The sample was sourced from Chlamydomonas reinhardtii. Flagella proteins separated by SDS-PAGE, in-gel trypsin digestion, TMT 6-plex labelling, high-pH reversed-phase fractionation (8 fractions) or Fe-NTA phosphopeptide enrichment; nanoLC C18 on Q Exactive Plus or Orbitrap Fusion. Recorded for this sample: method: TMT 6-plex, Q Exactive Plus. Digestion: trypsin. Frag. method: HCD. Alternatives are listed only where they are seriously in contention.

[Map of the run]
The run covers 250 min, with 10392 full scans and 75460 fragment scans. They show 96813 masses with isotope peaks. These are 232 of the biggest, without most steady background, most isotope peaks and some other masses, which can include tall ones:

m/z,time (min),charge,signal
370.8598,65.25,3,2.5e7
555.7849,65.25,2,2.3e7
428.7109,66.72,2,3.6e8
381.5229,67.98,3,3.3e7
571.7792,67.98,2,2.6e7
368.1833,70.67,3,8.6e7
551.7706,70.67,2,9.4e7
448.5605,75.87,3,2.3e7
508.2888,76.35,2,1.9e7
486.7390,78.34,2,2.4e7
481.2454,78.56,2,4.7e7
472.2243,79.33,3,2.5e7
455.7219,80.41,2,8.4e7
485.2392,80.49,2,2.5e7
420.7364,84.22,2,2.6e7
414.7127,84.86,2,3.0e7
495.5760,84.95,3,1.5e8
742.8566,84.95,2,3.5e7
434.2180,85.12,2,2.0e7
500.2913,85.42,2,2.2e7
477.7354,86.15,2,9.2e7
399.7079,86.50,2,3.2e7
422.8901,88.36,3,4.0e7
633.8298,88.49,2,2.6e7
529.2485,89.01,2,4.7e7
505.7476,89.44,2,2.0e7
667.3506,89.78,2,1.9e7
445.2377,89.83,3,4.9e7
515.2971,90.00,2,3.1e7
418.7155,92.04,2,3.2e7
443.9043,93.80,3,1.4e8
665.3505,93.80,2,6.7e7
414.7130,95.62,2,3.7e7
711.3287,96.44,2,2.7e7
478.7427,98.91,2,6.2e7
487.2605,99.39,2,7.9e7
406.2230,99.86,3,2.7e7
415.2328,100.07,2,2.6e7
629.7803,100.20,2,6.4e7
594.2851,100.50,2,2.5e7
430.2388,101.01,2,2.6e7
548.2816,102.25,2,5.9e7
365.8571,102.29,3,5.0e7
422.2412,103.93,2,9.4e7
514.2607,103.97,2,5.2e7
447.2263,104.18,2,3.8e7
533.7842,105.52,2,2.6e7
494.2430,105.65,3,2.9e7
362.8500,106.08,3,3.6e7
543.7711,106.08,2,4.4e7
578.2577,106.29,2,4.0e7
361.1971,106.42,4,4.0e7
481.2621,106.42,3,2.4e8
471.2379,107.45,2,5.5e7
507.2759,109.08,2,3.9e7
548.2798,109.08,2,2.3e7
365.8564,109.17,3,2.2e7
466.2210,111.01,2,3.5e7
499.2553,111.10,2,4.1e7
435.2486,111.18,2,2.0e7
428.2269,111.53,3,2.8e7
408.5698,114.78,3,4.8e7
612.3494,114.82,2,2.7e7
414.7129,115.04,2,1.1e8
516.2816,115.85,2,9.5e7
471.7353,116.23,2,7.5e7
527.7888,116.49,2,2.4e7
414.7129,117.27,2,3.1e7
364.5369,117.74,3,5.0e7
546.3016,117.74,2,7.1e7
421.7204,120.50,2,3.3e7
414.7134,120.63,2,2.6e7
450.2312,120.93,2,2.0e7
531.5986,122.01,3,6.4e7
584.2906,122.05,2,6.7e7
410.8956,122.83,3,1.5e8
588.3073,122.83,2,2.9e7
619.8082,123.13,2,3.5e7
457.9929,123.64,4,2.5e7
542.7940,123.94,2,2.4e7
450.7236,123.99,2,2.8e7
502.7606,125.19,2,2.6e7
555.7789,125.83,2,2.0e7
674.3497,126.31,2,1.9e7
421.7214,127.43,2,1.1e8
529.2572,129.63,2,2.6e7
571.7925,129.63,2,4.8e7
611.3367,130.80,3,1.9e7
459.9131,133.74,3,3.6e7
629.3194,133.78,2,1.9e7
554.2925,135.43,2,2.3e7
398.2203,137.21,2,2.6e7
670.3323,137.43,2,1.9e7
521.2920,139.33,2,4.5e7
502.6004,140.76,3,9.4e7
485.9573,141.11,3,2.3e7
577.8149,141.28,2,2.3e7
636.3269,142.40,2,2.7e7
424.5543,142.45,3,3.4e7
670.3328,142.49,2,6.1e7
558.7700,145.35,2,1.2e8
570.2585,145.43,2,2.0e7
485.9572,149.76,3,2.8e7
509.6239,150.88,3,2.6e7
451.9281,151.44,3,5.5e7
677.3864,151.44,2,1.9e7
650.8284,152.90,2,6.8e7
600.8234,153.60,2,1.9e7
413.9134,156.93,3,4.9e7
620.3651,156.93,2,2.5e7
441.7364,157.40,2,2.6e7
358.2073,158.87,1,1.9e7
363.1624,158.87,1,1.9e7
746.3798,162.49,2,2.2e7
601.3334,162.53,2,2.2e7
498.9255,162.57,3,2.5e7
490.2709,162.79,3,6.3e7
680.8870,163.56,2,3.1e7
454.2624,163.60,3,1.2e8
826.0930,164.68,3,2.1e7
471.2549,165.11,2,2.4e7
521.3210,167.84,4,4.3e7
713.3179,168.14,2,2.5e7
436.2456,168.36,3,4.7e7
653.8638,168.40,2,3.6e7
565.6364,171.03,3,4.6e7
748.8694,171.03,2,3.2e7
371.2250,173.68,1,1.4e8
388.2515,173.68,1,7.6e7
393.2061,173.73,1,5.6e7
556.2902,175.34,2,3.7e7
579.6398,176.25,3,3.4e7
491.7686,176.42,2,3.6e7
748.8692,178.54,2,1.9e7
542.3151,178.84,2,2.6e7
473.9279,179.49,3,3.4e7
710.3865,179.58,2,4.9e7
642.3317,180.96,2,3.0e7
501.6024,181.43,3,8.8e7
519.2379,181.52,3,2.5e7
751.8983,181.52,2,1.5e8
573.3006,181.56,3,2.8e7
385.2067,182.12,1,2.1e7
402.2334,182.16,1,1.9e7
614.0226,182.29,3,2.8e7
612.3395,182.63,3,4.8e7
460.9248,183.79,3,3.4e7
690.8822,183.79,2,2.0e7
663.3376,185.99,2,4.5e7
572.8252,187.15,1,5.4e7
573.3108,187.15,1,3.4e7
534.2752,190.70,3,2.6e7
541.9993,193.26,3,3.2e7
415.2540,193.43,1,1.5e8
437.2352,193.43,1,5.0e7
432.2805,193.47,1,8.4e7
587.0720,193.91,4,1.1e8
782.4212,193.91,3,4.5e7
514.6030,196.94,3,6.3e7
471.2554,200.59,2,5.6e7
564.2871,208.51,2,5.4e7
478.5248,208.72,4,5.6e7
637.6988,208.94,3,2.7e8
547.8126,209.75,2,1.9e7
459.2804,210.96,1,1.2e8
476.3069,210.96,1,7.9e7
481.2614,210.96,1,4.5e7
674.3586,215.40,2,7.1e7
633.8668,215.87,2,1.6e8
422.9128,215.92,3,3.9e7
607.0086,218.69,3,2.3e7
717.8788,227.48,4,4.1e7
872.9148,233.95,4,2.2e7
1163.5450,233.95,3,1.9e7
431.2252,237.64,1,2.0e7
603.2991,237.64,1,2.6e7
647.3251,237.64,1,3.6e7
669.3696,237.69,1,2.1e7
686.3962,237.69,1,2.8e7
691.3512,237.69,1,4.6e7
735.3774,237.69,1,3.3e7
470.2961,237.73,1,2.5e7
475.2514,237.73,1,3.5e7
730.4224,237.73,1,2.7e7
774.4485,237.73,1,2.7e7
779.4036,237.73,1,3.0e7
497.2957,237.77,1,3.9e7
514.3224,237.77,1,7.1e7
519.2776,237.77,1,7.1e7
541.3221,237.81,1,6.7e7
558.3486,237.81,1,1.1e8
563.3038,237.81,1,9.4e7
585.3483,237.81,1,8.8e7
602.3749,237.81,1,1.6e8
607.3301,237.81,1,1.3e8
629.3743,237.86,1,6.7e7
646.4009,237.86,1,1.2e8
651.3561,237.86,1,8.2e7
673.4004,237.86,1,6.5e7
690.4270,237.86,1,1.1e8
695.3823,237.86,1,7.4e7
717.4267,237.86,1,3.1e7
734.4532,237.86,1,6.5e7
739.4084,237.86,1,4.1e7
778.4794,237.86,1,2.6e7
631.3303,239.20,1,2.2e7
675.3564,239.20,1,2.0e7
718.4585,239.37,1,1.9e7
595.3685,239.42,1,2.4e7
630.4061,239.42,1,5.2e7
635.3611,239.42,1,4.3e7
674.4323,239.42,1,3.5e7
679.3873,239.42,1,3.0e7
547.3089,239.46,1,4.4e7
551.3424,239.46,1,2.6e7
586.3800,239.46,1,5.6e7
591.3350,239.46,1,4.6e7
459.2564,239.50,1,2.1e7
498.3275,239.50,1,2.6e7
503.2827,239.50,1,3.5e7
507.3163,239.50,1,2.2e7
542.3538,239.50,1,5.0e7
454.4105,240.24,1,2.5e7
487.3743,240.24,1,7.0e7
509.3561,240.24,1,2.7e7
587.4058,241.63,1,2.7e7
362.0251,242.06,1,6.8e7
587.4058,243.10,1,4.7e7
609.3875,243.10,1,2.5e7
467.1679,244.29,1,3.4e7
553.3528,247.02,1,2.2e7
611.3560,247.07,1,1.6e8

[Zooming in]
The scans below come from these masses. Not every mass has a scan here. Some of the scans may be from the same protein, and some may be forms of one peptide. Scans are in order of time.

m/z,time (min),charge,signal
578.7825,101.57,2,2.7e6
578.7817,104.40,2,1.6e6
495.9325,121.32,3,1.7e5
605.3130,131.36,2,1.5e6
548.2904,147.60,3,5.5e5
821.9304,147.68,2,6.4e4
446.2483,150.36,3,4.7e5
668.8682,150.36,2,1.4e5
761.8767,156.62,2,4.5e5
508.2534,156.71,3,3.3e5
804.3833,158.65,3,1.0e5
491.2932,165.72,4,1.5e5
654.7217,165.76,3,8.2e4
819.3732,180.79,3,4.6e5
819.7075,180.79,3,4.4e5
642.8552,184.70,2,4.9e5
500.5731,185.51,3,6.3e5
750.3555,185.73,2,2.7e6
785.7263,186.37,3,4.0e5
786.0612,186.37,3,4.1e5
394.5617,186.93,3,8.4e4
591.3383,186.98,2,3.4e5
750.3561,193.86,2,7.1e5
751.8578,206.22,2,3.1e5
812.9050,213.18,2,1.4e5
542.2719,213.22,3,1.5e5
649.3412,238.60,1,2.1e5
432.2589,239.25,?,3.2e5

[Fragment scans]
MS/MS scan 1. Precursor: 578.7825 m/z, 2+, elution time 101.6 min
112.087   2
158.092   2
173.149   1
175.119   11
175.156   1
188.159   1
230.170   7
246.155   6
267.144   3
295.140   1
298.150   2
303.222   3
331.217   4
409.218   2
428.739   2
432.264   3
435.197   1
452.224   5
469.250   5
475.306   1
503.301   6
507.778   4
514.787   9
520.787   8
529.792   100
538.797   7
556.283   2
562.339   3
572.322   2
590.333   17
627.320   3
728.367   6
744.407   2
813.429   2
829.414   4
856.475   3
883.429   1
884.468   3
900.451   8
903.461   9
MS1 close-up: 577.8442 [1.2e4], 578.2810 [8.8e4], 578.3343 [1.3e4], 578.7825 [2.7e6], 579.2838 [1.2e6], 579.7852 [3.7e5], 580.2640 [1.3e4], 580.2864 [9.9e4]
Assigned peaks: 175.119 is y1, 246.155 is y2, 331.217 is b1, 432.264 is b2, 503.301 is b3, 590.333 is b4, 744.407 is b6, 158.092 is y1-NH3, 469.250 is y5-H3PO4, 556.283 is y6-H3PO4, 627.320 is y7-H3PO4, 728.367 is y8-H3PO4, 572.322 is b4-H2O, 813.429 is b7-H3PO4, 884.468 is b8-H3PO4, 303.222 is a1, 475.306 is a3, 562.339 is a4, 529.792 is p-H3PO4++, 112.087 is Imm-R-NH3, 230.170 is cleaved tag
ID: [+229.1629]-TTASPGS[+79.9663]AR
Chance of being right: 98%
Other candidates: none

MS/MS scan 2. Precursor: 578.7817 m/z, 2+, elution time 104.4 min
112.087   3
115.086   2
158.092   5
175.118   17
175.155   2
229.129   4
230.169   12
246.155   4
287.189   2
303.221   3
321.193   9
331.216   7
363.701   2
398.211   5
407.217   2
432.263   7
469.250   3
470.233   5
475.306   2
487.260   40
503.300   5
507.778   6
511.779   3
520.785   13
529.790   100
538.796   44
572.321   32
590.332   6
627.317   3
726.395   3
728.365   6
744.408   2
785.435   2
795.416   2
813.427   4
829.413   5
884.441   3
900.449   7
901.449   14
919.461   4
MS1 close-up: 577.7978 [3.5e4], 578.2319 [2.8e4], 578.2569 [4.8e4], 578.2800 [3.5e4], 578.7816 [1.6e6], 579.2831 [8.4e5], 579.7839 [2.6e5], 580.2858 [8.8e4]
The same precursor as scan 1, but 3 min later. A modification may sit on another residue here, which would move the fragments between the two sites. The peaks in common include that scan's b1, b2, b3, y1 and y2.
Assigned peaks: 175.118 is y1, 246.155 is y2, 487.260 is y5, 331.216 is b1, 432.263 is b2, 503.300 is b3, 158.092 is y1-NH3, 229.129 is y2-NH3, 469.250 is y5-H2O, 470.233 is y5-NH3, 627.317 is y7-H3PO4, 728.365 is y8-H3PO4, 572.321 is b4-H3PO4, 726.395 is b6-H3PO4, 813.427 is b7-H3PO4, 303.221 is a1, 475.306 is a3, 529.790 is p-H3PO4++, 112.087 is Imm-R-NH3, 230.169 is cleaved tag
ID: [+229.1629]-TTAS[+79.9663]PGSAR
Chance of being right: 99%
Other candidates: none

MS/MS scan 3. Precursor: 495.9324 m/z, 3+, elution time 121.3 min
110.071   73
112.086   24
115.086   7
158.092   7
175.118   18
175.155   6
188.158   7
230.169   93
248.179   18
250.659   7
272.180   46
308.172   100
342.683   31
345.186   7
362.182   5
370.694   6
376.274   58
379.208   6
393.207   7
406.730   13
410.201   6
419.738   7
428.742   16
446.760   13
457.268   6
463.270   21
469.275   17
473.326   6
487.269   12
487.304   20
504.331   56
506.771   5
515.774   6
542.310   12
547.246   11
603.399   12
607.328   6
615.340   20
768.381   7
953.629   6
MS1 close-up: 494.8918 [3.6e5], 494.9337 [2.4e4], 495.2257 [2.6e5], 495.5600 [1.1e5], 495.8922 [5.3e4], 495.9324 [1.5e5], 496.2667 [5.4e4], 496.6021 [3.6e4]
Assigned peaks: 376.274 is y1, 504.331 is y2, 603.399 is y3, 250.659 is b2++, 615.340 is b3, 308.172 is b3++, 487.304 is y2-NH3, 342.683 is b4-H3PO4++, 393.207 is b5-H3PO4++, 506.771 is b7-H3PO4++, 547.246 is b7-NH3++, 463.270 is p-H3PO4+++, 112.086 is Imm-R-NH3, 230.169 is cleaved tag
ID: [+229.1629]-RNDS[+79.9663]TVQK[+229.1629]
Chance of being right: 95%
Other candidates: none

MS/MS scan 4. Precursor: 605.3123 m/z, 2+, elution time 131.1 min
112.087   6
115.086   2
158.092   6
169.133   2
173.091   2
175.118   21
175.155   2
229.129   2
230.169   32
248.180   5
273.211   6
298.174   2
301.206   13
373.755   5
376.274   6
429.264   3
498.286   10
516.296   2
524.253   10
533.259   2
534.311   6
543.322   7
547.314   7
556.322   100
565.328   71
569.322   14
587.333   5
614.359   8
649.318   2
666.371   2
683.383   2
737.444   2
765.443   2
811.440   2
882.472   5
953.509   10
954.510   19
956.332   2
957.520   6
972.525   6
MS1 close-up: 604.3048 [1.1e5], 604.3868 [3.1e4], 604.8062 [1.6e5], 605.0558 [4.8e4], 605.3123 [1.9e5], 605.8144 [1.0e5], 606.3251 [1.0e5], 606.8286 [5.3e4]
Assigned peaks: 175.118 is y1, 543.322 is y5, 614.359 is y6, 301.206 is b1, 429.264 is b2, 158.092 is y1-NH3, 229.129 is y2-NH3, 683.383 is y7-H3PO4, 811.440 is y8-H3PO4, 498.286 is b3-H3PO4, 569.322 is b4-H3PO4, 666.371 is b5-H3PO4, 765.443 is b6-H3PO4, 273.211 is a1, 556.322 is p-H3PO4++, 173.091 is internal TA, 298.174 is internal PVT, 112.087 is Imm-R-NH3, 230.169 is cleaved tag
ID: [+229.1629]-AQS[+79.9663]APVTAR
Chance of being right: 99%
Other candidates: none

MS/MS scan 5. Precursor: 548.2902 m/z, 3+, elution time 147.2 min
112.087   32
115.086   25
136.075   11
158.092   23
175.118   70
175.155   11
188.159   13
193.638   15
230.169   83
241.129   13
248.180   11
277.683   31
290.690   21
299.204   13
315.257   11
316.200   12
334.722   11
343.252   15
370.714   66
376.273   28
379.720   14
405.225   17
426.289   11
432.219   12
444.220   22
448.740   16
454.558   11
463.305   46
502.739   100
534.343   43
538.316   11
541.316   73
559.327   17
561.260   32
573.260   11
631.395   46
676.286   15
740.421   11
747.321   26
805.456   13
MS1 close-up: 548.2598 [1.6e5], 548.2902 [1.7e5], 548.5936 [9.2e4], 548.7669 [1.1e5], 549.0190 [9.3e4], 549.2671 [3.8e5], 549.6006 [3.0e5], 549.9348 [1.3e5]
Assigned peaks: 376.273 is y1, 463.305 is y2, 534.343 is y3, 631.395 is y4, 316.200 is y4++, 805.456 is y6, 193.638 is b1++, 277.683 is b3-H3PO4++, 740.421 is b5-H3PO4, 370.714 is b5-H3PO4++, 112.087 is Imm-R-NH3, 230.169 is cleaved tag
ID: [+229.1629]-RVS[+79.9663]ADSSPASK[+229.1629]
Chance of being right: 99%
Other candidates: none

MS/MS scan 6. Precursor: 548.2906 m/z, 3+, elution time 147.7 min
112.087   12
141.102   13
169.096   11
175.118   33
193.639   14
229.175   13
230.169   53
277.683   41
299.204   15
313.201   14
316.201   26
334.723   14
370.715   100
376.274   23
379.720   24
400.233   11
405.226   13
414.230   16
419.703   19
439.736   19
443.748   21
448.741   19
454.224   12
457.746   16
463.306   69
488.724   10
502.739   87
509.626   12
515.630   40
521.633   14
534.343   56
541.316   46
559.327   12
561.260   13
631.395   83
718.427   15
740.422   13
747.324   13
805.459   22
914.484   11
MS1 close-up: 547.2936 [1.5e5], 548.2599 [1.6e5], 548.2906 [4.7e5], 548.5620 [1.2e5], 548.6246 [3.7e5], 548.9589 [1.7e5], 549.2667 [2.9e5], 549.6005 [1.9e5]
Same precursor as scan 5. The peaks in common include scan 5's b1++, y1, y2, y3, y4, y4++ and y6.
Assigned peaks: 376.274 is y1, 463.306 is y2, 534.343 is y3, 631.395 is y4, 316.201 is y4++, 718.427 is y5, 805.459 is y6, 193.639 is b1++, 419.703 is b5++, 277.683 is b3-H3PO4++, 313.201 is b4-H3PO4++, 740.422 is b5-H3PO4, 370.715 is b5-H3PO4++, 414.230 is b6-H3PO4++, 914.484 is b7-H3PO4, 457.746 is b7-H3PO4++, 515.630 is p-H3PO4+++, 141.102 is internal PA-CO, 169.096 is internal PA, 112.087 is Imm-R-NH3, 230.169 is cleaved tag
ID: [+229.1629]-RVS[+79.9663]ADSSPASK[+229.1629]
Chance of being right: 99%
Other candidates: none

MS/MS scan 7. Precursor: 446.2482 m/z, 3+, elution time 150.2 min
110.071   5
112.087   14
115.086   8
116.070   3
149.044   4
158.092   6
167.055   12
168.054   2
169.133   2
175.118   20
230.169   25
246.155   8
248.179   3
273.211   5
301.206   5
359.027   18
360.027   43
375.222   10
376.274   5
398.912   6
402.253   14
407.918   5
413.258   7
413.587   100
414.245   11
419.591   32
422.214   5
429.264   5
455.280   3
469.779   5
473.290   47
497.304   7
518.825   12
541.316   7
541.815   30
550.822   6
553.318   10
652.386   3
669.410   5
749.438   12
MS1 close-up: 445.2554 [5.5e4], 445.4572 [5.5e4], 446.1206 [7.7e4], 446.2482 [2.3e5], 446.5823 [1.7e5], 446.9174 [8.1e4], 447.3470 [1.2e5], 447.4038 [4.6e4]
Assigned peaks: 175.118 is y1, 246.155 is y2, 301.206 is b1, 402.253 is b2, 473.290 is b3, 669.410 is b5, 413.258 is b6++, 158.092 is y1-NH3, 414.245 is y4-H3PO4, 469.779 is y9-H3PO4++, 455.280 is b3-H2O, 497.304 is b8-H3PO4++, 273.211 is a1, 413.587 is p-H3PO4+++, 112.087 is Imm-R-NH3, 230.169 is cleaved tag
ID: [+229.1629]-ATAPVRVS[+79.9663]AR
Chance of being right: 99%
Other candidates: none

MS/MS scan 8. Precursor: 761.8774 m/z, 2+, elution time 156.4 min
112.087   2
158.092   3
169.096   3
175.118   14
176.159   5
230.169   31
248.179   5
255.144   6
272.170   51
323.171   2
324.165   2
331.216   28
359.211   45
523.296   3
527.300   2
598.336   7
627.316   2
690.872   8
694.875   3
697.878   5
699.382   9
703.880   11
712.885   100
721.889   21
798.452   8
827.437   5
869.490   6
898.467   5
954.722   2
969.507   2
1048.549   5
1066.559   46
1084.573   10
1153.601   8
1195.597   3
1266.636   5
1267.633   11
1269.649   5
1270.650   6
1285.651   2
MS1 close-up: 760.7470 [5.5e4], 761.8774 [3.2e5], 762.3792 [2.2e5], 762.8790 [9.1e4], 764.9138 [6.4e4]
Assigned peaks: 175.118 is y1, 272.170 is y2, 359.211 is b1, 527.300 is b3, 598.336 is b4, 699.382 is b5, 798.452 is b6, 869.490 is b7, 1084.573 is b9, 158.092 is y1-NH3, 255.144 is y2-NH3, 627.316 is y6-H3PO4, 827.437 is y8-H3PO4, 898.467 is y9-H3PO4, 969.507 is y10-H3PO4, 1066.559 is b9-H2O, 1153.601 is b10-H3PO4, 331.216 is a1, 712.885 is p-H3PO4++, 169.096 is internal PA, 112.087 is Imm-R-NH3, 230.169 is cleaved tag
ID: [+229.1629]-EPAATVATNS[+79.9663]PR
Chance of being right: 98%
Other candidates: none

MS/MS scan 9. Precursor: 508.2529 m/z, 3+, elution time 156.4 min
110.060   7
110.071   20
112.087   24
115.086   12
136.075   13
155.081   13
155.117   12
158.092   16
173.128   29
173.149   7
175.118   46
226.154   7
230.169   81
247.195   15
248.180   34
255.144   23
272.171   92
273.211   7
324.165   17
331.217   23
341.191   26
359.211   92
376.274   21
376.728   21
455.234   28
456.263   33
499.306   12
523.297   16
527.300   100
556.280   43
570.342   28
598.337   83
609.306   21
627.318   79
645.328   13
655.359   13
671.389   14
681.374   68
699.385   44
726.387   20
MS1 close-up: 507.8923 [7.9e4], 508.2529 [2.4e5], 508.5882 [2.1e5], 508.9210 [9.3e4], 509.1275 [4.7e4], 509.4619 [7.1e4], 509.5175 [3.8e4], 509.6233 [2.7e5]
Same neutral mass as scan 8, in a different charge state and at about the same time. Recurring here: that scan's b1, b3, b4, b5, y1 and y2.
Assigned peaks: 175.118 is y1, 272.171 is y2, 359.211 is b1, 456.263 is b2, 527.300 is b3, 598.337 is b4, 699.385 is b5, 158.092 is y1-NH3, 255.144 is y2-NH3, 341.191 is y3-H3PO4, 455.234 is y4-H3PO4, 556.280 is y5-H3PO4, 627.318 is y6-H3PO4, 726.387 is y7-H3PO4, 681.374 is b5-H2O, 331.217 is a1, 499.306 is a3, 570.342 is a4, 671.389 is a5, 112.087 is Imm-R-NH3, 230.169 is cleaved tag
ID: [+229.1629]-EPAATVATNS[+79.9663]PR
Chance of being right: 99%
Other candidates: none

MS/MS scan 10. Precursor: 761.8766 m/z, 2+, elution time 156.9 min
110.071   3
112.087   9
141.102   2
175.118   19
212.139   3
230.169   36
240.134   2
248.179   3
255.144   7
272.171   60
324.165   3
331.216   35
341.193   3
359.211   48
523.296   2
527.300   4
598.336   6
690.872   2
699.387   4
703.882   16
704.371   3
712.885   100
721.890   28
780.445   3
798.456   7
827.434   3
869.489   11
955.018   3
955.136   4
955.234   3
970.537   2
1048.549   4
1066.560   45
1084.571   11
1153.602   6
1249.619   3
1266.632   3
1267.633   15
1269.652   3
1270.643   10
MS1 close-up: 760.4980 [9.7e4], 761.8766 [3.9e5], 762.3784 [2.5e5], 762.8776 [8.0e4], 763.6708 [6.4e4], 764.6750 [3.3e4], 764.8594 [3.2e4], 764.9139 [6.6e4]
The same precursor as scan 8. The peaks in common include that scan's b3, b4, b5, b6, b7, b9, y1 and y2.
Assigned peaks: 175.118 is y1, 272.171 is y2, 359.211 is b1, 527.300 is b3, 598.336 is b4, 699.387 is b5, 798.456 is b6, 869.489 is b7, 970.537 is b8, 1084.571 is b9, 255.144 is y2-NH3, 341.193 is y3-H3PO4, 827.434 is y8-H3PO4, 780.445 is b6-H2O, 1066.560 is b9-H2O, 1153.602 is b10-H3PO4, 331.216 is a1, 712.885 is p-H3PO4++, 240.134 is internal PAA, 112.087 is Imm-R-NH3, 230.169 is cleaved tag
ID: [+229.1629]-EPAATVATNS[+79.9663]PR
Chance of being right: 99%
Other candidates: none

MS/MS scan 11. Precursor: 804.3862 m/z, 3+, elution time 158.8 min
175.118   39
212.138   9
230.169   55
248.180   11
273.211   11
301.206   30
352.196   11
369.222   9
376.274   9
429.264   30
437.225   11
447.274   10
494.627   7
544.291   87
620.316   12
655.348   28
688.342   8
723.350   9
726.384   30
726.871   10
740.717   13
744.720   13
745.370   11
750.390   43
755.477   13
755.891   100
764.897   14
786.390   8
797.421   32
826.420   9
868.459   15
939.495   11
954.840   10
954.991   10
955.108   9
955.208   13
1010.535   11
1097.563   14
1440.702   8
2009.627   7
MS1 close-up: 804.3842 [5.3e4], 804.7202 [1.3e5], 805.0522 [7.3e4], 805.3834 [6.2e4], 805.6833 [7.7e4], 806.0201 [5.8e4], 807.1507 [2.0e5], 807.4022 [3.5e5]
Assigned peaks: 175.118 is y1, 369.222 is y3, 655.348 is y7, 726.384 is y8, 797.421 is y9, 868.459 is y10, 939.495 is y11, 1010.535 is y12, 1097.563 is y13, 1440.702 is y17, 352.196 is y3-NH3, 437.225 is b6-H3PO4++, 723.350 is b13-H3PO4++, 230.169 is cleaved tag
ID: [+229.1629]-M[+15.9949]SRPSS[+79.9663]ASNASAAAAAGAGTPPR
Chance of being right: 35%
Other candidates: [+229.1629]-M[+15.9949]S[+79.9663]RPSSASNASAAAAAGAGTPPR - 35%; [+229.1629]-M[+15.9949]SRPS[+79.9663]SASNASAAAAAGAGTPPR - 15%
The site of the modification is ambiguous.

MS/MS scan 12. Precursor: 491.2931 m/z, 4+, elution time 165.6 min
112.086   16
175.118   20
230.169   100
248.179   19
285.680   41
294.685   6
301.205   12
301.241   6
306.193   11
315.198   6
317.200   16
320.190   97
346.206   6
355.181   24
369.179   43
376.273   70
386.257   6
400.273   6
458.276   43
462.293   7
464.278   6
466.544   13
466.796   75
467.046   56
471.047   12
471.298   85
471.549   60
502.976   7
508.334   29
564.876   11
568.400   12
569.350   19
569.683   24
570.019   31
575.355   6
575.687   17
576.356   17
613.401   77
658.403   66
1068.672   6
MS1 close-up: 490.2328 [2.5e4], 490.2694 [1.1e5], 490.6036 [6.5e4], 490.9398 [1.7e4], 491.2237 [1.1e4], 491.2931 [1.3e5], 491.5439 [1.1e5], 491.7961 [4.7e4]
Assigned peaks: 376.273 is y1, 658.403 is y4, 508.334 is y5++, 564.876 is y6++, 613.401 is y7++, 317.200 is b1, 285.680 is b3++, 369.179 is b4++, 320.190 is b4-H3PO4++, 386.257 is a2, 466.796 is p-H3PO4++++, 568.400 is internal PLK[+229.1629], 112.086 is Imm-R-NH3, 230.169 is cleaved tag, 467.046 is p-H3PO4++++ isotope
ID: [+229.1629]-SPRS[+79.9663]PLK[+229.1629]PGQK[+229.1629]
Chance of being right: 99%
Other candidates: none

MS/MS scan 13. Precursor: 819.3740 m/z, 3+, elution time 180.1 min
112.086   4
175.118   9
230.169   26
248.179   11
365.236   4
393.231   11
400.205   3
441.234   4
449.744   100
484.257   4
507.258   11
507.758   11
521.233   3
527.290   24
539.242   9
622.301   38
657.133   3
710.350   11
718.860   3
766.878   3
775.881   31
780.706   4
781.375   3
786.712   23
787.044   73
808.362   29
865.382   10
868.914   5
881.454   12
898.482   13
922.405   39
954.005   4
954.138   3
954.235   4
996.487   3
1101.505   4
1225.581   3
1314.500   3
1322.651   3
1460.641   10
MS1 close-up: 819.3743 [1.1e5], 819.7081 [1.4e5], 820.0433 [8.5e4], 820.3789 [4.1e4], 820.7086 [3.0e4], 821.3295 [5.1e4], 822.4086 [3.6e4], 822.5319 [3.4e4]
Assigned peaks: 175.118 is y1, 393.231 is b1, 622.301 is b3, 808.362 is b5, 865.382 is b6, 922.405 is b7, 1460.641 is b13, 527.290 is y5-H3PO4, 898.482 is y9-H3PO4, 449.744 is y9-H3PO4++, 507.258 is y10-H3PO4++, 718.860 is y15-H3PO4++, 775.881 is y17-H3PO4++, 868.914 is y19-H3PO4++, 365.236 is a1, 786.712 is p-H3PO4+++, 539.242 is internal PPGTAN[+0.9840], 112.086 is Imm-R-NH3, 230.169 is cleaved tag, 507.758 is y10-H3PO4++ isotope
ID: [+229.1629]-YNDADGGPPGTAN[+0.9840]GGTRPS[+79.9663]VSR
Chance of being right: 90%
Other candidates: none

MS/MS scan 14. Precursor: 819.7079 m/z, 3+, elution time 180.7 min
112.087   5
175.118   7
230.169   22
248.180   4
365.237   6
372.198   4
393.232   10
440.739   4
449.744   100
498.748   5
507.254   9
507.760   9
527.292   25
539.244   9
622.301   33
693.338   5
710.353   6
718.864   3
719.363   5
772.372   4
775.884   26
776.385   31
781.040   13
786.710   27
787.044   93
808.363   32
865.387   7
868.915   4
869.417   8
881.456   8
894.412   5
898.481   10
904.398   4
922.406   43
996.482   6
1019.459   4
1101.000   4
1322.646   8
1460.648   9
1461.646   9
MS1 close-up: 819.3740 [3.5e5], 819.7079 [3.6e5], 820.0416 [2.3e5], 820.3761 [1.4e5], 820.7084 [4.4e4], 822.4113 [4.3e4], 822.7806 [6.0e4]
Assigned peaks: 175.118 is y1, 393.232 is b1, 622.301 is b3, 693.338 is b4, 808.363 is b5, 865.387 is b6, 922.406 is b7, 1019.459 is b8, 1460.648 is b13, 527.292 is y5-H2O, 898.481 is y9-H3PO4, 449.744 is y9-H3PO4++, 507.254 is y10-H3PO4++, 718.864 is y15-H3PO4++, 775.884 is y17-H3PO4++, 868.915 is y19-H3PO4++, 904.398 is b7-H2O, 365.237 is a1, 894.412 is a7, 786.710 is p-H3PO4+++, 539.244 is internal PPGTAN[+0.9840], 112.087 is Imm-R-NH3, 230.169 is cleaved tag, 507.760 is y10-H3PO4++ isotope, 719.363 is y15-H3PO4++ isotope, 776.385 is y17-H3PO4++ isotope, 787.044 is p-H3PO4+++ isotope, 869.417 is y19-H3PO4++ isotope, 1461.646 is b13 isotope
ID: [+229.1629]-YNDADGGPPGTAN[+0.9840]GGT[+79.9663]RPSVSR selected as M+1
Chance of being right: 90%
Other candidates: none

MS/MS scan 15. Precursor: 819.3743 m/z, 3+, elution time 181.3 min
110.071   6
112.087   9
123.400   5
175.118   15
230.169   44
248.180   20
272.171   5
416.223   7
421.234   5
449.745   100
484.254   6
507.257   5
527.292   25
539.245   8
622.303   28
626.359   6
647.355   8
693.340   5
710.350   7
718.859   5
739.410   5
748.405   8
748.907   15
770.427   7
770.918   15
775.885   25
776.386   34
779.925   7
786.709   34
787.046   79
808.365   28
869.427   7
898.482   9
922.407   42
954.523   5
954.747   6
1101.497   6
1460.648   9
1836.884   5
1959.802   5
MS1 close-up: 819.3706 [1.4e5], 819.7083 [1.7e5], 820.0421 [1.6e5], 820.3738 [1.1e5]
Assigned peaks: 175.118 is y1, 622.303 is b3, 693.340 is b4, 808.365 is b5, 922.407 is b7, 527.292 is y5-H2O, 421.234 is y8-H2O++, 898.482 is y9-H2O, 449.745 is y9-H2O++, 507.257 is y10-H2O++, 718.859 is y15-H3PO4++, 775.885 is y17-H3PO4++, 786.709 is p-H3PO4+++, 112.087 is Imm-R-NH3, 230.169 is cleaved tag, 776.386 is y17-H3PO4++ isotope, 787.046 is p-H3PO4+++ isotope
ID: [+229.1629]-YNDADGGPPGT[+79.9663]AN[+0.9840]GGTRPSVSR
Chance of being right: 45%
Other candidates: [+229.1629]-YNDADGGPPGTANGGTRPS[+79.9663]VSR selected as M+1 - 5%; [+229.1629]-YNDADGGPPGTANGGTRPSVS[+79.9663]R selected as M+1 - 5%

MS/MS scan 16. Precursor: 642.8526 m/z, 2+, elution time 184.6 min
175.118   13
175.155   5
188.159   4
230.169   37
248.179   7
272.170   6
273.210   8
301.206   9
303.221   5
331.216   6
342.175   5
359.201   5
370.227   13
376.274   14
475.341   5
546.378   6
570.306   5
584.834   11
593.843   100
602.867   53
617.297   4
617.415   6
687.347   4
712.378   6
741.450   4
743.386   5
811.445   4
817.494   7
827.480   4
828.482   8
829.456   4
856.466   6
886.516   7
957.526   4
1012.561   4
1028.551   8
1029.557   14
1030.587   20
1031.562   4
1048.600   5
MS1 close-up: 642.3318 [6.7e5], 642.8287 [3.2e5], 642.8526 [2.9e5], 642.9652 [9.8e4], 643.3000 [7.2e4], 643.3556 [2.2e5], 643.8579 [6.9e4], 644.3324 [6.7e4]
Assigned peaks: 376.274 is y1, 475.341 is y2, 546.378 is y3, 617.415 is y4, 817.494 is y6, 301.206 is b1, 886.516 is y7-H3PO4, 370.227 is b2-H3PO4, 570.306 is b4-H3PO4, 712.378 is b6-H3PO4, 811.445 is b7-H3PO4, 273.210 is a1, 230.169 is cleaved tag
ID: [+229.1629]-AS[+79.9663]AEAAVK[+229.1629]
Chance of being right: 99%
Other candidates: none

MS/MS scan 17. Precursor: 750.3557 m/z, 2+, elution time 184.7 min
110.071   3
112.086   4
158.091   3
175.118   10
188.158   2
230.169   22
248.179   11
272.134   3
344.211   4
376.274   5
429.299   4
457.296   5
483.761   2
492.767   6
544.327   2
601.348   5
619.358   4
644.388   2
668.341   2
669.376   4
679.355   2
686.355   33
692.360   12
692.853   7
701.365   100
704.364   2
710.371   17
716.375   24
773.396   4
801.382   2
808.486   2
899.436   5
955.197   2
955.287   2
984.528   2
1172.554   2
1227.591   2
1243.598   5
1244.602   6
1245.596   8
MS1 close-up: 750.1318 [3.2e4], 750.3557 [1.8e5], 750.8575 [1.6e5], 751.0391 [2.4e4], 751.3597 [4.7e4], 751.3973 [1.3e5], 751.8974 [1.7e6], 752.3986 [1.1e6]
Assigned peaks: 175.118 is y1, 344.211 is b2, 457.296 is b3, 544.327 is b4, 601.348 is b5, 716.375 is b6, 773.396 is b7, 158.091 is y1-NH3, 272.134 is y2-NH3, 686.355 is y7-H3PO4, 801.382 is y8-H3PO4, 899.436 is b9-H3PO4, 429.299 is a3, 701.365 is p-H3PO4++, 112.086 is Imm-R-NH3, 230.169 is cleaved tag
ID: [+229.1629]-GGLSGDGGS[+79.9663]LTNR
Chance of being right: 80%
Other candidates: [+229.1629]-GGLSGDGGSLT[+79.9663]NR - 15%
The site of the modification is ambiguous.

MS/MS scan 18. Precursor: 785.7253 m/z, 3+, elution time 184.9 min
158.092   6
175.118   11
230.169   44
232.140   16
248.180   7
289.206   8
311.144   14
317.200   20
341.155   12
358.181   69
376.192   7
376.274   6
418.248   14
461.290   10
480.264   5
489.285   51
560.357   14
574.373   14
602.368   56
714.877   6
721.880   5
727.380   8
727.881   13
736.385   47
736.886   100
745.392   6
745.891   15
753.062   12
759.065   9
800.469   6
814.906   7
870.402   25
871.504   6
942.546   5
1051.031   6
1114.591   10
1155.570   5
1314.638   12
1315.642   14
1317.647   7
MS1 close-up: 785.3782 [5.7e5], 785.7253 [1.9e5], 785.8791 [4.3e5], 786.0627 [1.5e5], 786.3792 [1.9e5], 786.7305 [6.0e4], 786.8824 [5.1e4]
Assigned peaks: 376.274 is y1, 560.357 is y3, 317.200 is b1, 480.264 is b2, 814.906 is b13++, 289.206 is a1, 753.062 is p-H3PO4+++, 230.169 is cleaved tag
ID: [+229.1629]-SYPESRPTTAPPDS[+79.9663]PSK[+229.1629]
Chance of being right: 80%
Other candidates: none

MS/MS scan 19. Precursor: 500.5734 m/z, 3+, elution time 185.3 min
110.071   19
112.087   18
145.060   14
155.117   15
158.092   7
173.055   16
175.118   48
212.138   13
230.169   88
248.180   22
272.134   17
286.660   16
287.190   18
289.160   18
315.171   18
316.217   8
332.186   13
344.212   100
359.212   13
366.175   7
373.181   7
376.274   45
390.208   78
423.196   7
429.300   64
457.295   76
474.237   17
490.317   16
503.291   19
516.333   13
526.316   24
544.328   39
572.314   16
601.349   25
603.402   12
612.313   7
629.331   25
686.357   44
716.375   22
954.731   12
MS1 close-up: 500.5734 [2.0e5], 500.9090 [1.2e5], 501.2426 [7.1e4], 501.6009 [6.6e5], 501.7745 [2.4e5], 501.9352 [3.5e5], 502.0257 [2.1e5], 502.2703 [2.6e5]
Assigned peaks: 175.118 is y1, 289.160 is y2, 390.208 is y3, 503.291 is y4, 287.190 is b1, 344.212 is b2, 457.295 is b3, 544.328 is b4, 601.349 is b5, 716.375 is b6, 158.092 is y1-NH3, 272.134 is y2-NH3, 373.181 is y3-NH3, 572.314 is y5-H3PO4, 286.660 is y5-H3PO4++, 629.331 is y6-H3PO4, 315.171 is y6-H3PO4++, 686.357 is y7-H3PO4, 526.316 is b4-H2O, 316.217 is a2, 429.300 is a3, 516.333 is a4, 145.060 is internal SG, 173.055 is internal GD, 112.087 is Imm-R-NH3, 230.169 is cleaved tag
ID: [+229.1629]-GGLSGDGGS[+79.9663]LTNR
Chance of being right: 99%
Other candidates: none

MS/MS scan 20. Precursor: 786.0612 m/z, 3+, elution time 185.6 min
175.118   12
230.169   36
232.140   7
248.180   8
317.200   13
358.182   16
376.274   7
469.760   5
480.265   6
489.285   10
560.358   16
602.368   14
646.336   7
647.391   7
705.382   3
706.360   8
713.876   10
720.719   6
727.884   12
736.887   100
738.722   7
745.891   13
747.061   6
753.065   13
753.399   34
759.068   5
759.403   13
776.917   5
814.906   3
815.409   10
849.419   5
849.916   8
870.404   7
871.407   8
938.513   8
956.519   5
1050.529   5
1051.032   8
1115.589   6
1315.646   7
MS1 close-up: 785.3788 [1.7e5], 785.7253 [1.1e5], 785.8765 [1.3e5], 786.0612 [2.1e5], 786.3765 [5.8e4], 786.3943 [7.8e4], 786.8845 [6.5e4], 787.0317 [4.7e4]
Assigned peaks: 376.274 is y1, 560.358 is y3, 647.391 is y4, 956.519 is y7, 317.200 is b1, 480.265 is b2, 706.360 is b4, 938.513 is y7-H2O, 469.760 is y7-H2O++, 849.419 is b14-H3PO4++, 753.065 is p-H3PO4+++, 230.169 is cleaved tag, 753.399 is p-H3PO4+++ isotope, 849.916 is b14-H3PO4++ isotope
ID: [+229.1629]-SYPES[+79.9663]RPTTAPPDSPSK[+229.1629] selected as M+1
Chance of being right: 40%
Other candidates: [+229.1629]-SYPESRPTTAPPDS[+79.9663]PSK[+229.1629] selected as M+1 - 20%; [+229.1629]-SYPESRPTT[+79.9663]APPDSPSK[+229.1629] selected as M+1 - 15%; [+229.1629]-SYPESRPT[+79.9663]TAPPDSPSK[+229.1629] selected as M+1 - 15%
The site of the modification is ambiguous.

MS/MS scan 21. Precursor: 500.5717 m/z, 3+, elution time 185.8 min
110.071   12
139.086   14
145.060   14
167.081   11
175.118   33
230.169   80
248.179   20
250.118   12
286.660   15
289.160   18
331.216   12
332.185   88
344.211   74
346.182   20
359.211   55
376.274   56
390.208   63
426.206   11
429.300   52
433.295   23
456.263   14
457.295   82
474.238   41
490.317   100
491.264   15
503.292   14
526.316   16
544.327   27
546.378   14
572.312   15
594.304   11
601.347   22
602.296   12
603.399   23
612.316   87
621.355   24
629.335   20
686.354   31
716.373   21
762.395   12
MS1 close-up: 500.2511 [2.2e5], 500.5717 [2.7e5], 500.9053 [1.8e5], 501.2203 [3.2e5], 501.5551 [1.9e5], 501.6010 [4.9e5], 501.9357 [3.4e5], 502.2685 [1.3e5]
The same precursor as scan 19. Recurring here: scan 19's b3, b4, b5, b6, y1, y2, y3 and y4.
Assigned peaks: 175.118 is y1, 289.160 is y2, 390.208 is y3, 503.292 is y4, 344.211 is b2, 457.295 is b3, 544.327 is b4, 601.347 is b5, 716.373 is b6, 572.312 is y5-H3PO4, 286.660 is y5-H3PO4++, 629.335 is y6-H3PO4, 686.354 is y7-H3PO4, 526.316 is b4-H2O, 429.300 is a3, 230.169 is cleaved tag
ID: [+229.1629]-GGLSGDGGS[+79.9663]LTNR
Chance of being right: 98%
Other candidates: none

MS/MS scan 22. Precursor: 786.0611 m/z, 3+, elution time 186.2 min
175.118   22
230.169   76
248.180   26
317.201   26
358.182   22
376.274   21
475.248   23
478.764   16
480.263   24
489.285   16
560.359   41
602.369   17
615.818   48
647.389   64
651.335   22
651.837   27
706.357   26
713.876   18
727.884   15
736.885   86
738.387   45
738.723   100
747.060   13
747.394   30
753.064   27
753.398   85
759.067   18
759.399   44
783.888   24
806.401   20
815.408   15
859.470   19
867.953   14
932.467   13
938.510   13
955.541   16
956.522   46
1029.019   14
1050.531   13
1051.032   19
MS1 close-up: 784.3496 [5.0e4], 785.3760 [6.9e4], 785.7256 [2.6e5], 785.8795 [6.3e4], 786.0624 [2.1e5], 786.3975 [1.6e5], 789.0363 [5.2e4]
Assigned peaks: 376.274 is y1, 560.359 is y3, 647.389 is y4, 859.470 is y6, 956.522 is y7, 478.764 is y7++, 317.201 is b1, 480.263 is b2, 706.357 is b4, 475.248 is b6++, 938.510 is y7-H2O, 932.467 is b6-NH3, 615.818 is b9-H3PO4++, 651.335 is b10-H3PO4++, 753.064 is p-H3PO4+++, 230.169 is cleaved tag, 651.837 is b10-H3PO4++ isotope, 753.398 is p-H3PO4+++ isotope
ID: [+229.1629]-SYPESRPTT[+79.9663]APPDSPSK[+229.1629] selected as M+1
Chance of being right: 65%
Other candidates: [+229.1629]-SYPESRPT[+79.9663]TAPPDSPSK[+229.1629] selected as M+1 - 35%
The site of the modification is ambiguous.

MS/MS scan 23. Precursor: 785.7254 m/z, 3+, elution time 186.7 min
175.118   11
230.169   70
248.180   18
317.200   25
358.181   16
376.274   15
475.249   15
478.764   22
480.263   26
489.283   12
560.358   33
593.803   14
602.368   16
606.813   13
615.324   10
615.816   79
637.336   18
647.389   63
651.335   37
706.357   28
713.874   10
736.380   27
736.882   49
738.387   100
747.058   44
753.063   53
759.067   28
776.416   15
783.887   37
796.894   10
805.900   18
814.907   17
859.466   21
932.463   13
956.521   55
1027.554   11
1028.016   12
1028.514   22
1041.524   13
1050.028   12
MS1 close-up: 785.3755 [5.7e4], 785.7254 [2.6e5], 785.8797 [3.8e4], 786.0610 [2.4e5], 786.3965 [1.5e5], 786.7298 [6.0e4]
Assigned peaks: 376.274 is y1, 560.358 is y3, 647.389 is y4, 859.466 is y6, 956.521 is y7, 478.764 is y7++, 1027.554 is y8, 317.200 is b1, 480.263 is b2, 706.357 is b4, 475.249 is b6++, 776.416 is y13-H3PO4++, 932.463 is b6-NH3, 615.816 is b9-H3PO4++, 651.335 is b10-H3PO4++, 805.900 is b13-H3PO4++, 753.063 is p-H3PO4+++, 230.169 is cleaved tag
ID: [+229.1629]-SYPESRPTT[+79.9663]APPDSPSK[+229.1629]
Chance of being right: 60%
Other candidates: [+229.1629]-SYPESRPT[+79.9663]TAPPDSPSK[+229.1629] - 35%
The site of the modification is ambiguous.

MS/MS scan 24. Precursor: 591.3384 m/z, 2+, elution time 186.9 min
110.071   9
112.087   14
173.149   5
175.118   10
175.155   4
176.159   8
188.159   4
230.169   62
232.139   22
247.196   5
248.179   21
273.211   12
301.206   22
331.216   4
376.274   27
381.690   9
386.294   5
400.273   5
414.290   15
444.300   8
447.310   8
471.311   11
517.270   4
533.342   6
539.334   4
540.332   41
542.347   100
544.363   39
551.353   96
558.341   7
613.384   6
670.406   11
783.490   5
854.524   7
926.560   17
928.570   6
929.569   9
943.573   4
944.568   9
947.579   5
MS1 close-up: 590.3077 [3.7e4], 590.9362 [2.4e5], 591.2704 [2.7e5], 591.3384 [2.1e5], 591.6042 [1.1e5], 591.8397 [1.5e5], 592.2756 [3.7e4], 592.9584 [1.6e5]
Assigned peaks: 376.274 is y1, 447.310 is y2, 544.363 is y3, 301.206 is b1, 414.290 is b2, 471.311 is b3, 613.384 is y4-H3PO4, 670.406 is y5-H3PO4, 783.490 is y6-H3PO4, 540.332 is b4-H3PO4, 273.211 is a1, 386.294 is a2, 542.347 is p-H3PO4++, 230.169 is cleaved tag
ID: [+229.1629]-ALGS[+79.9663]PAK[+229.1629]
Chance of being right: 90%
Other candidates: none

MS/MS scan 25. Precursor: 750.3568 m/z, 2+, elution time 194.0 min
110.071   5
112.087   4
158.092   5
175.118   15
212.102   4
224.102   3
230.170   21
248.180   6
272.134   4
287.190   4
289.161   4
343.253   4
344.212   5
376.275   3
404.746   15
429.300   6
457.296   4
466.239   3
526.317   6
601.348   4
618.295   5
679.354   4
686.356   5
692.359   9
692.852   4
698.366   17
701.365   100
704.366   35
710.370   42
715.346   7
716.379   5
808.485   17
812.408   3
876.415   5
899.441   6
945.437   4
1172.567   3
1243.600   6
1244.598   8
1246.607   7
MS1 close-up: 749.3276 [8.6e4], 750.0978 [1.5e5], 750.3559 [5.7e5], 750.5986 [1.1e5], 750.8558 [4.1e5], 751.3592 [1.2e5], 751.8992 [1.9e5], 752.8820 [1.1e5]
The same neutral mass as scan 19, at another charge, but 9 min later. A modification may sit on another residue here, which would move the fragments between the two sites. Shared peaks include scan 19's b1, b2, b3, y1 and y2.
Assigned peaks: 175.118 is y1, 289.161 is y2, 704.366 is y7, 876.415 is y9, 287.190 is b1, 344.212 is b2, 457.296 is b3, 158.092 is y1-NH3, 272.134 is y2-NH3, 686.356 is y7-H2O, 945.437 is y10-H3PO4, 526.317 is b4-H3PO4, 698.366 is b6-H3PO4, 812.408 is b8-H3PO4, 899.441 is b9-H3PO4, 429.300 is a3, 701.365 is p-H3PO4++, 112.087 is Imm-R-NH3, 230.170 is cleaved tag
ID: [+229.1629]-GGLS[+79.9663]GDGGSLTNR
Chance of being right: 99%
Other candidates: none

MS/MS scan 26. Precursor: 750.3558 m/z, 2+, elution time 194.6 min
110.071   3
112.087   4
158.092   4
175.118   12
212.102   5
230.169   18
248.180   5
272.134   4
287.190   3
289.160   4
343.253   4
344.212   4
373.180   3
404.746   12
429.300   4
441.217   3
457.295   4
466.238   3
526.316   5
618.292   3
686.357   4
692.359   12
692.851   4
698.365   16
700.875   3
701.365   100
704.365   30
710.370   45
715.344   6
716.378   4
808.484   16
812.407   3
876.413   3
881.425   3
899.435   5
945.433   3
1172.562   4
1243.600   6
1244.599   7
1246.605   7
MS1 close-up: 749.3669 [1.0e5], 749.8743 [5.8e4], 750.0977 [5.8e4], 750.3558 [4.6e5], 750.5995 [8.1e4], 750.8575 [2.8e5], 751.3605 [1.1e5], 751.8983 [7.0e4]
Same neutral mass as scan 19, at another charge, but 9 min later. A modification may sit on another residue here, which would move the fragments between the two sites. Recurring here: scan 19's b1, b2, b3, y1 and y2.
Assigned peaks: 175.118 is y1, 289.160 is y2, 704.365 is y7, 876.413 is y9, 287.190 is b1, 344.212 is b2, 457.295 is b3, 158.092 is y1-NH3, 272.134 is y2-NH3, 373.180 is y3-NH3, 686.357 is y7-H2O, 945.433 is y10-H3PO4, 526.316 is b4-H3PO4, 698.365 is b6-H3PO4, 812.407 is b8-H3PO4, 899.435 is b9-H3PO4, 429.300 is a3, 701.365 is p-H3PO4++, 112.087 is Imm-R-NH3, 230.169 is cleaved tag
ID: [+229.1629]-GGLS[+79.9663]GDGGSLTNR
Chance of being right: 99%
Other candidates: none

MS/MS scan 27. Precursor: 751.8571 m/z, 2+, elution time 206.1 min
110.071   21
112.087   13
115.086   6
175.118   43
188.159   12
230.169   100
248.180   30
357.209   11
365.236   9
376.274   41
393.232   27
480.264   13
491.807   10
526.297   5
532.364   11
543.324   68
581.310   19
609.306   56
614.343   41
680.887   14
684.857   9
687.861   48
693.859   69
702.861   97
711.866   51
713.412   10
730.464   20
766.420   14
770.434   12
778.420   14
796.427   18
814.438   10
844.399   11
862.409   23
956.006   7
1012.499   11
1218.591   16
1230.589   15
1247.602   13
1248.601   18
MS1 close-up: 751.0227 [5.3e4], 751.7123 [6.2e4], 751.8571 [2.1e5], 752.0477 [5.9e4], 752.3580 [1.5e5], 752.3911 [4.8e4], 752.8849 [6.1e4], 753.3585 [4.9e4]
Assigned peaks: 175.118 is y1, 543.324 is y5, 393.232 is b1, 480.264 is b2, 609.306 is b3, 526.297 is y5-NH3, 796.427 is y8-H3PO4, 1012.499 is y10-H3PO4, 862.409 is b6-H3PO4, 365.236 is a1, 581.310 is a3, 702.861 is p-H3PO4++, 112.087 is Imm-R-NH3, 230.169 is cleaved tag
ID: [+229.1629]-YSEPSS[+79.9663]PSALR
Chance of being right: 80%
Other candidates: [+229.1629]-YSEPS[+79.9663]SPSALR - 20%
The site of the modification is ambiguous.

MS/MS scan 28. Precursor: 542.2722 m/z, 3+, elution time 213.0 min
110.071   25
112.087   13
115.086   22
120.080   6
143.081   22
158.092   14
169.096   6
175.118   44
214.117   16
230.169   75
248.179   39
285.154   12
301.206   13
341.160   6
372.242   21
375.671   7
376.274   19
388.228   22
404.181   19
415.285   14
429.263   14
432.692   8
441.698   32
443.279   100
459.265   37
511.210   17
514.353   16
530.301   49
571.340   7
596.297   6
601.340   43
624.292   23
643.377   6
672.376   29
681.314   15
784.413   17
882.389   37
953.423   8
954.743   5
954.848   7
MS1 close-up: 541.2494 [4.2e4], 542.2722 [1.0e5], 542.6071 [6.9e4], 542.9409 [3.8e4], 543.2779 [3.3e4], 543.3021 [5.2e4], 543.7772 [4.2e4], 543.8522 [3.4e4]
Assigned peaks: 175.118 is y1, 388.228 is y4, 459.265 is y5, 530.301 is y6, 601.340 is y7, 672.376 is y8, 511.210 is b3, 624.292 is b4, 681.314 is b5, 882.389 is b8, 953.423 is b9, 158.092 is y1-NH3, 784.413 is b8-H3PO4, 596.297 is a4, 214.117 is internal AAA, 285.154 is internal GGLG, 112.087 is Imm-R-NH3, 230.169 is cleaved tag
ID: [+229.1629]-S[+79.9663]GGLGSGGAAAAAAAAR
Chance of being right: 99%
Other candidates: none

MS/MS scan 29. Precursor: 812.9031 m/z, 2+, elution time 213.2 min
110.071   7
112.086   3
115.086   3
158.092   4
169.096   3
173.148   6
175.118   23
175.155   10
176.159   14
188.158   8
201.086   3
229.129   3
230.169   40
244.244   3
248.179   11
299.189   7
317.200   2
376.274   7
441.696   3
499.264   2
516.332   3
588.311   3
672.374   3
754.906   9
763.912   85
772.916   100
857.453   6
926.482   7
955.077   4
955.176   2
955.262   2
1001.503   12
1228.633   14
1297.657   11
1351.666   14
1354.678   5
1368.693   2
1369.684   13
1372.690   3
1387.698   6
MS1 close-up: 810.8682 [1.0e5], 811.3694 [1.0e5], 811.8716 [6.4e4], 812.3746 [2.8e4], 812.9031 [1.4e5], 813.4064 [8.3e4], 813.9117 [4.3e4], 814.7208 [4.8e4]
Assigned peaks: 175.118 is y1, 672.374 is y8, 857.453 is y11, 1001.503 is y13, 1228.633 is y16, 158.092 is y1-NH3, 229.129 is y2-NH3, 926.482 is b10-H3PO4, 763.912 is p-H3PO4++, 112.086 is Imm-R-NH3, 230.169 is cleaved tag
ID: [+229.1629]-S[+79.9663]GGLGSGGAAAAAAAAR
Chance of being right: 90%
Other candidates: none

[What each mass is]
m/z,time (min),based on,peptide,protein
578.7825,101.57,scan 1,[+229.1629]-TTASPGS[+79.9663]AR,Uncharacterized protein (A0A2K3D2J5)
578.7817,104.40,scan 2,[+229.1629]-TTAS[+79.9663]PGSAR,Uncharacterized protein (A0A2K3D2J5)
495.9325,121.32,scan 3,[+229.1629]-RNDS[+79.9663]TVQK[+229.1629],TmcB/TmcC TPR repeats domain-containing protein (A0A2K3E4X8)
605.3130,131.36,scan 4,[+229.1629]-AQS[+79.9663]APVTAR,Uncharacterized protein (A8IEU5)
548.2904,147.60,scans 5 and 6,[+229.1629]-RVS[+79.9663]ADSSPASK[+229.1629],Uncharacterized protein (A0A2K3DAY4)
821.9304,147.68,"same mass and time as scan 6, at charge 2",[+229.1629]-RVS[+79.9663]ADSSPASK[+229.1629],Uncharacterized protein (A0A2K3DAY4)
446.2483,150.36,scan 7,[+229.1629]-ATAPVRVS[+79.9663]AR,LisH domain-containing protein (A0A2K3DR25)
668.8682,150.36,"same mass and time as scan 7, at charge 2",[+229.1629]-ATAPVRVS[+79.9663]AR,LisH domain-containing protein (A0A2K3DR25)
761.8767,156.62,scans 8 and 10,[+229.1629]-EPAATVATNS[+79.9663]PR,TmcB/TmcC TPR repeats domain-containing protein (A0A2K3E4X8)
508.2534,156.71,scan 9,[+229.1629]-EPAATVATNS[+79.9663]PR,TmcB/TmcC TPR repeats domain-containing protein (A0A2K3E4X8)
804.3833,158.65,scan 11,[+229.1629]-M[+15.9949]SRPSS[+79.9663]ASNASAAAAAGAGTPPR (site uncertain),Uncharacterized protein (A0A2K3DAY4)
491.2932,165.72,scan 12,[+229.1629]-SPRS[+79.9663]PLK[+229.1629]PGQK[+229.1629],Uncharacterized protein (A0A2K3D2J5)
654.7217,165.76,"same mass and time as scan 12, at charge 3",[+229.1629]-SPRS[+79.9663]PLK[+229.1629]PGQK[+229.1629],Uncharacterized protein (A0A2K3D2J5)
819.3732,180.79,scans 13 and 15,[+229.1629]-YNDADGGPPGTAN[+0.9840]GGTRPS[+79.9663]VSR,Uncharacterized protein (A0A2K3D2J5)
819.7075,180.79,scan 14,[+229.1629]-YNDADGGPPGTAN[+0.9840]GGT[+79.9663]RPSVSR selected as M+1,Uncharacterized protein (A0A2K3D2J5)
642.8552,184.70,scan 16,[+229.1629]-AS[+79.9663]AEAAVK[+229.1629],LisH domain-containing protein (A0A2K3DR25)
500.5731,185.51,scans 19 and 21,[+229.1629]-GGLSGDGGS[+79.9663]LTNR,Uncharacterized protein (A0A2K3D2J5)
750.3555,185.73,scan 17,[+229.1629]-GGLSGDGGS[+79.9663]LTNR (site uncertain),Uncharacterized protein (A0A2K3D2J5)
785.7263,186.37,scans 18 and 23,[+229.1629]-SYPESRPTTAPPDS[+79.9663]PSK[+229.1629] (uncertain),"Uncharacterized protein (A0A2K3D2J5), if the peptide is right"
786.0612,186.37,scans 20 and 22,[+229.1629]-SYPESRPTT[+79.9663]APPDSPSK[+229.1629] selected as M+1 (site uncertain),Uncharacterized protein (A0A2K3D2J5)
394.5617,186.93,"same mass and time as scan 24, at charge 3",[+229.1629]-ALGS[+79.9663]PAK[+229.1629],TmcB/TmcC TPR repeats domain-containing protein (A0A2K3E4X8)
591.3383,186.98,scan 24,[+229.1629]-ALGS[+79.9663]PAK[+229.1629],TmcB/TmcC TPR repeats domain-containing protein (A0A2K3E4X8)
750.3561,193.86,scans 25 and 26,[+229.1629]-GGLS[+79.9663]GDGGSLTNR,Uncharacterized protein (A0A2K3D2J5)
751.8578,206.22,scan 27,[+229.1629]-YSEPSS[+79.9663]PSALR (site uncertain),Uncharacterized protein (A8IEU5)
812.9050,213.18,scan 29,[+229.1629]-S[+79.9663]GGLGSGGAAAAAAAAR,LisH domain-containing protein (A0A2K3DR25)
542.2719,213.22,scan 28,[+229.1629]-S[+79.9663]GGLGSGGAAAAAAAAR,LisH domain-containing protein (A0A2K3DR25)
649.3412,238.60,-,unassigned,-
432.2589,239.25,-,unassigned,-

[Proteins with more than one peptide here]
- Scans 1, 2, 12, 13, 14, 17, 19, 20, 21, 22, 23, 25 and 26: 5 peptides of Uncharacterized protein (CHLRE_12g511300v5, A0A2K3D2J5). These scans cover residues 56-83, 418-439, 446-458 and 469-477 of its 486 residues. Scans 15 and 18 may belong here too.
- Scans 3, 8, 9, 10 and 24: 3 peptides of TmcB/TmcC TPR repeats domain-containing protein (CHLRE_01g004124v5, A0A2K3E4X8). These scans cover residues 1341-1352 and 1414-1428 of its 2507 residues.
- Scans 4 and 27: 2 peptides of Uncharacterized protein (CHLRE_03g169750v5, A8IEU5). These scans cover residues 435-445 and 545-553 of its 606 residues.
- Scans 5, 6 and 11: 2 peptides of Uncharacterized protein (CHLRE_10g447735v5, A0A2K3DAY4). These scans cover residues 436-458 and 876-886 of its 962 residues.
- Scans 7, 16, 28 and 29: 3 peptides of LisH domain-containing protein (CHLRE_06g301951v5, A0A2K3DR25). These scans cover residues 299-316 and 469-485 of its 1634 residues.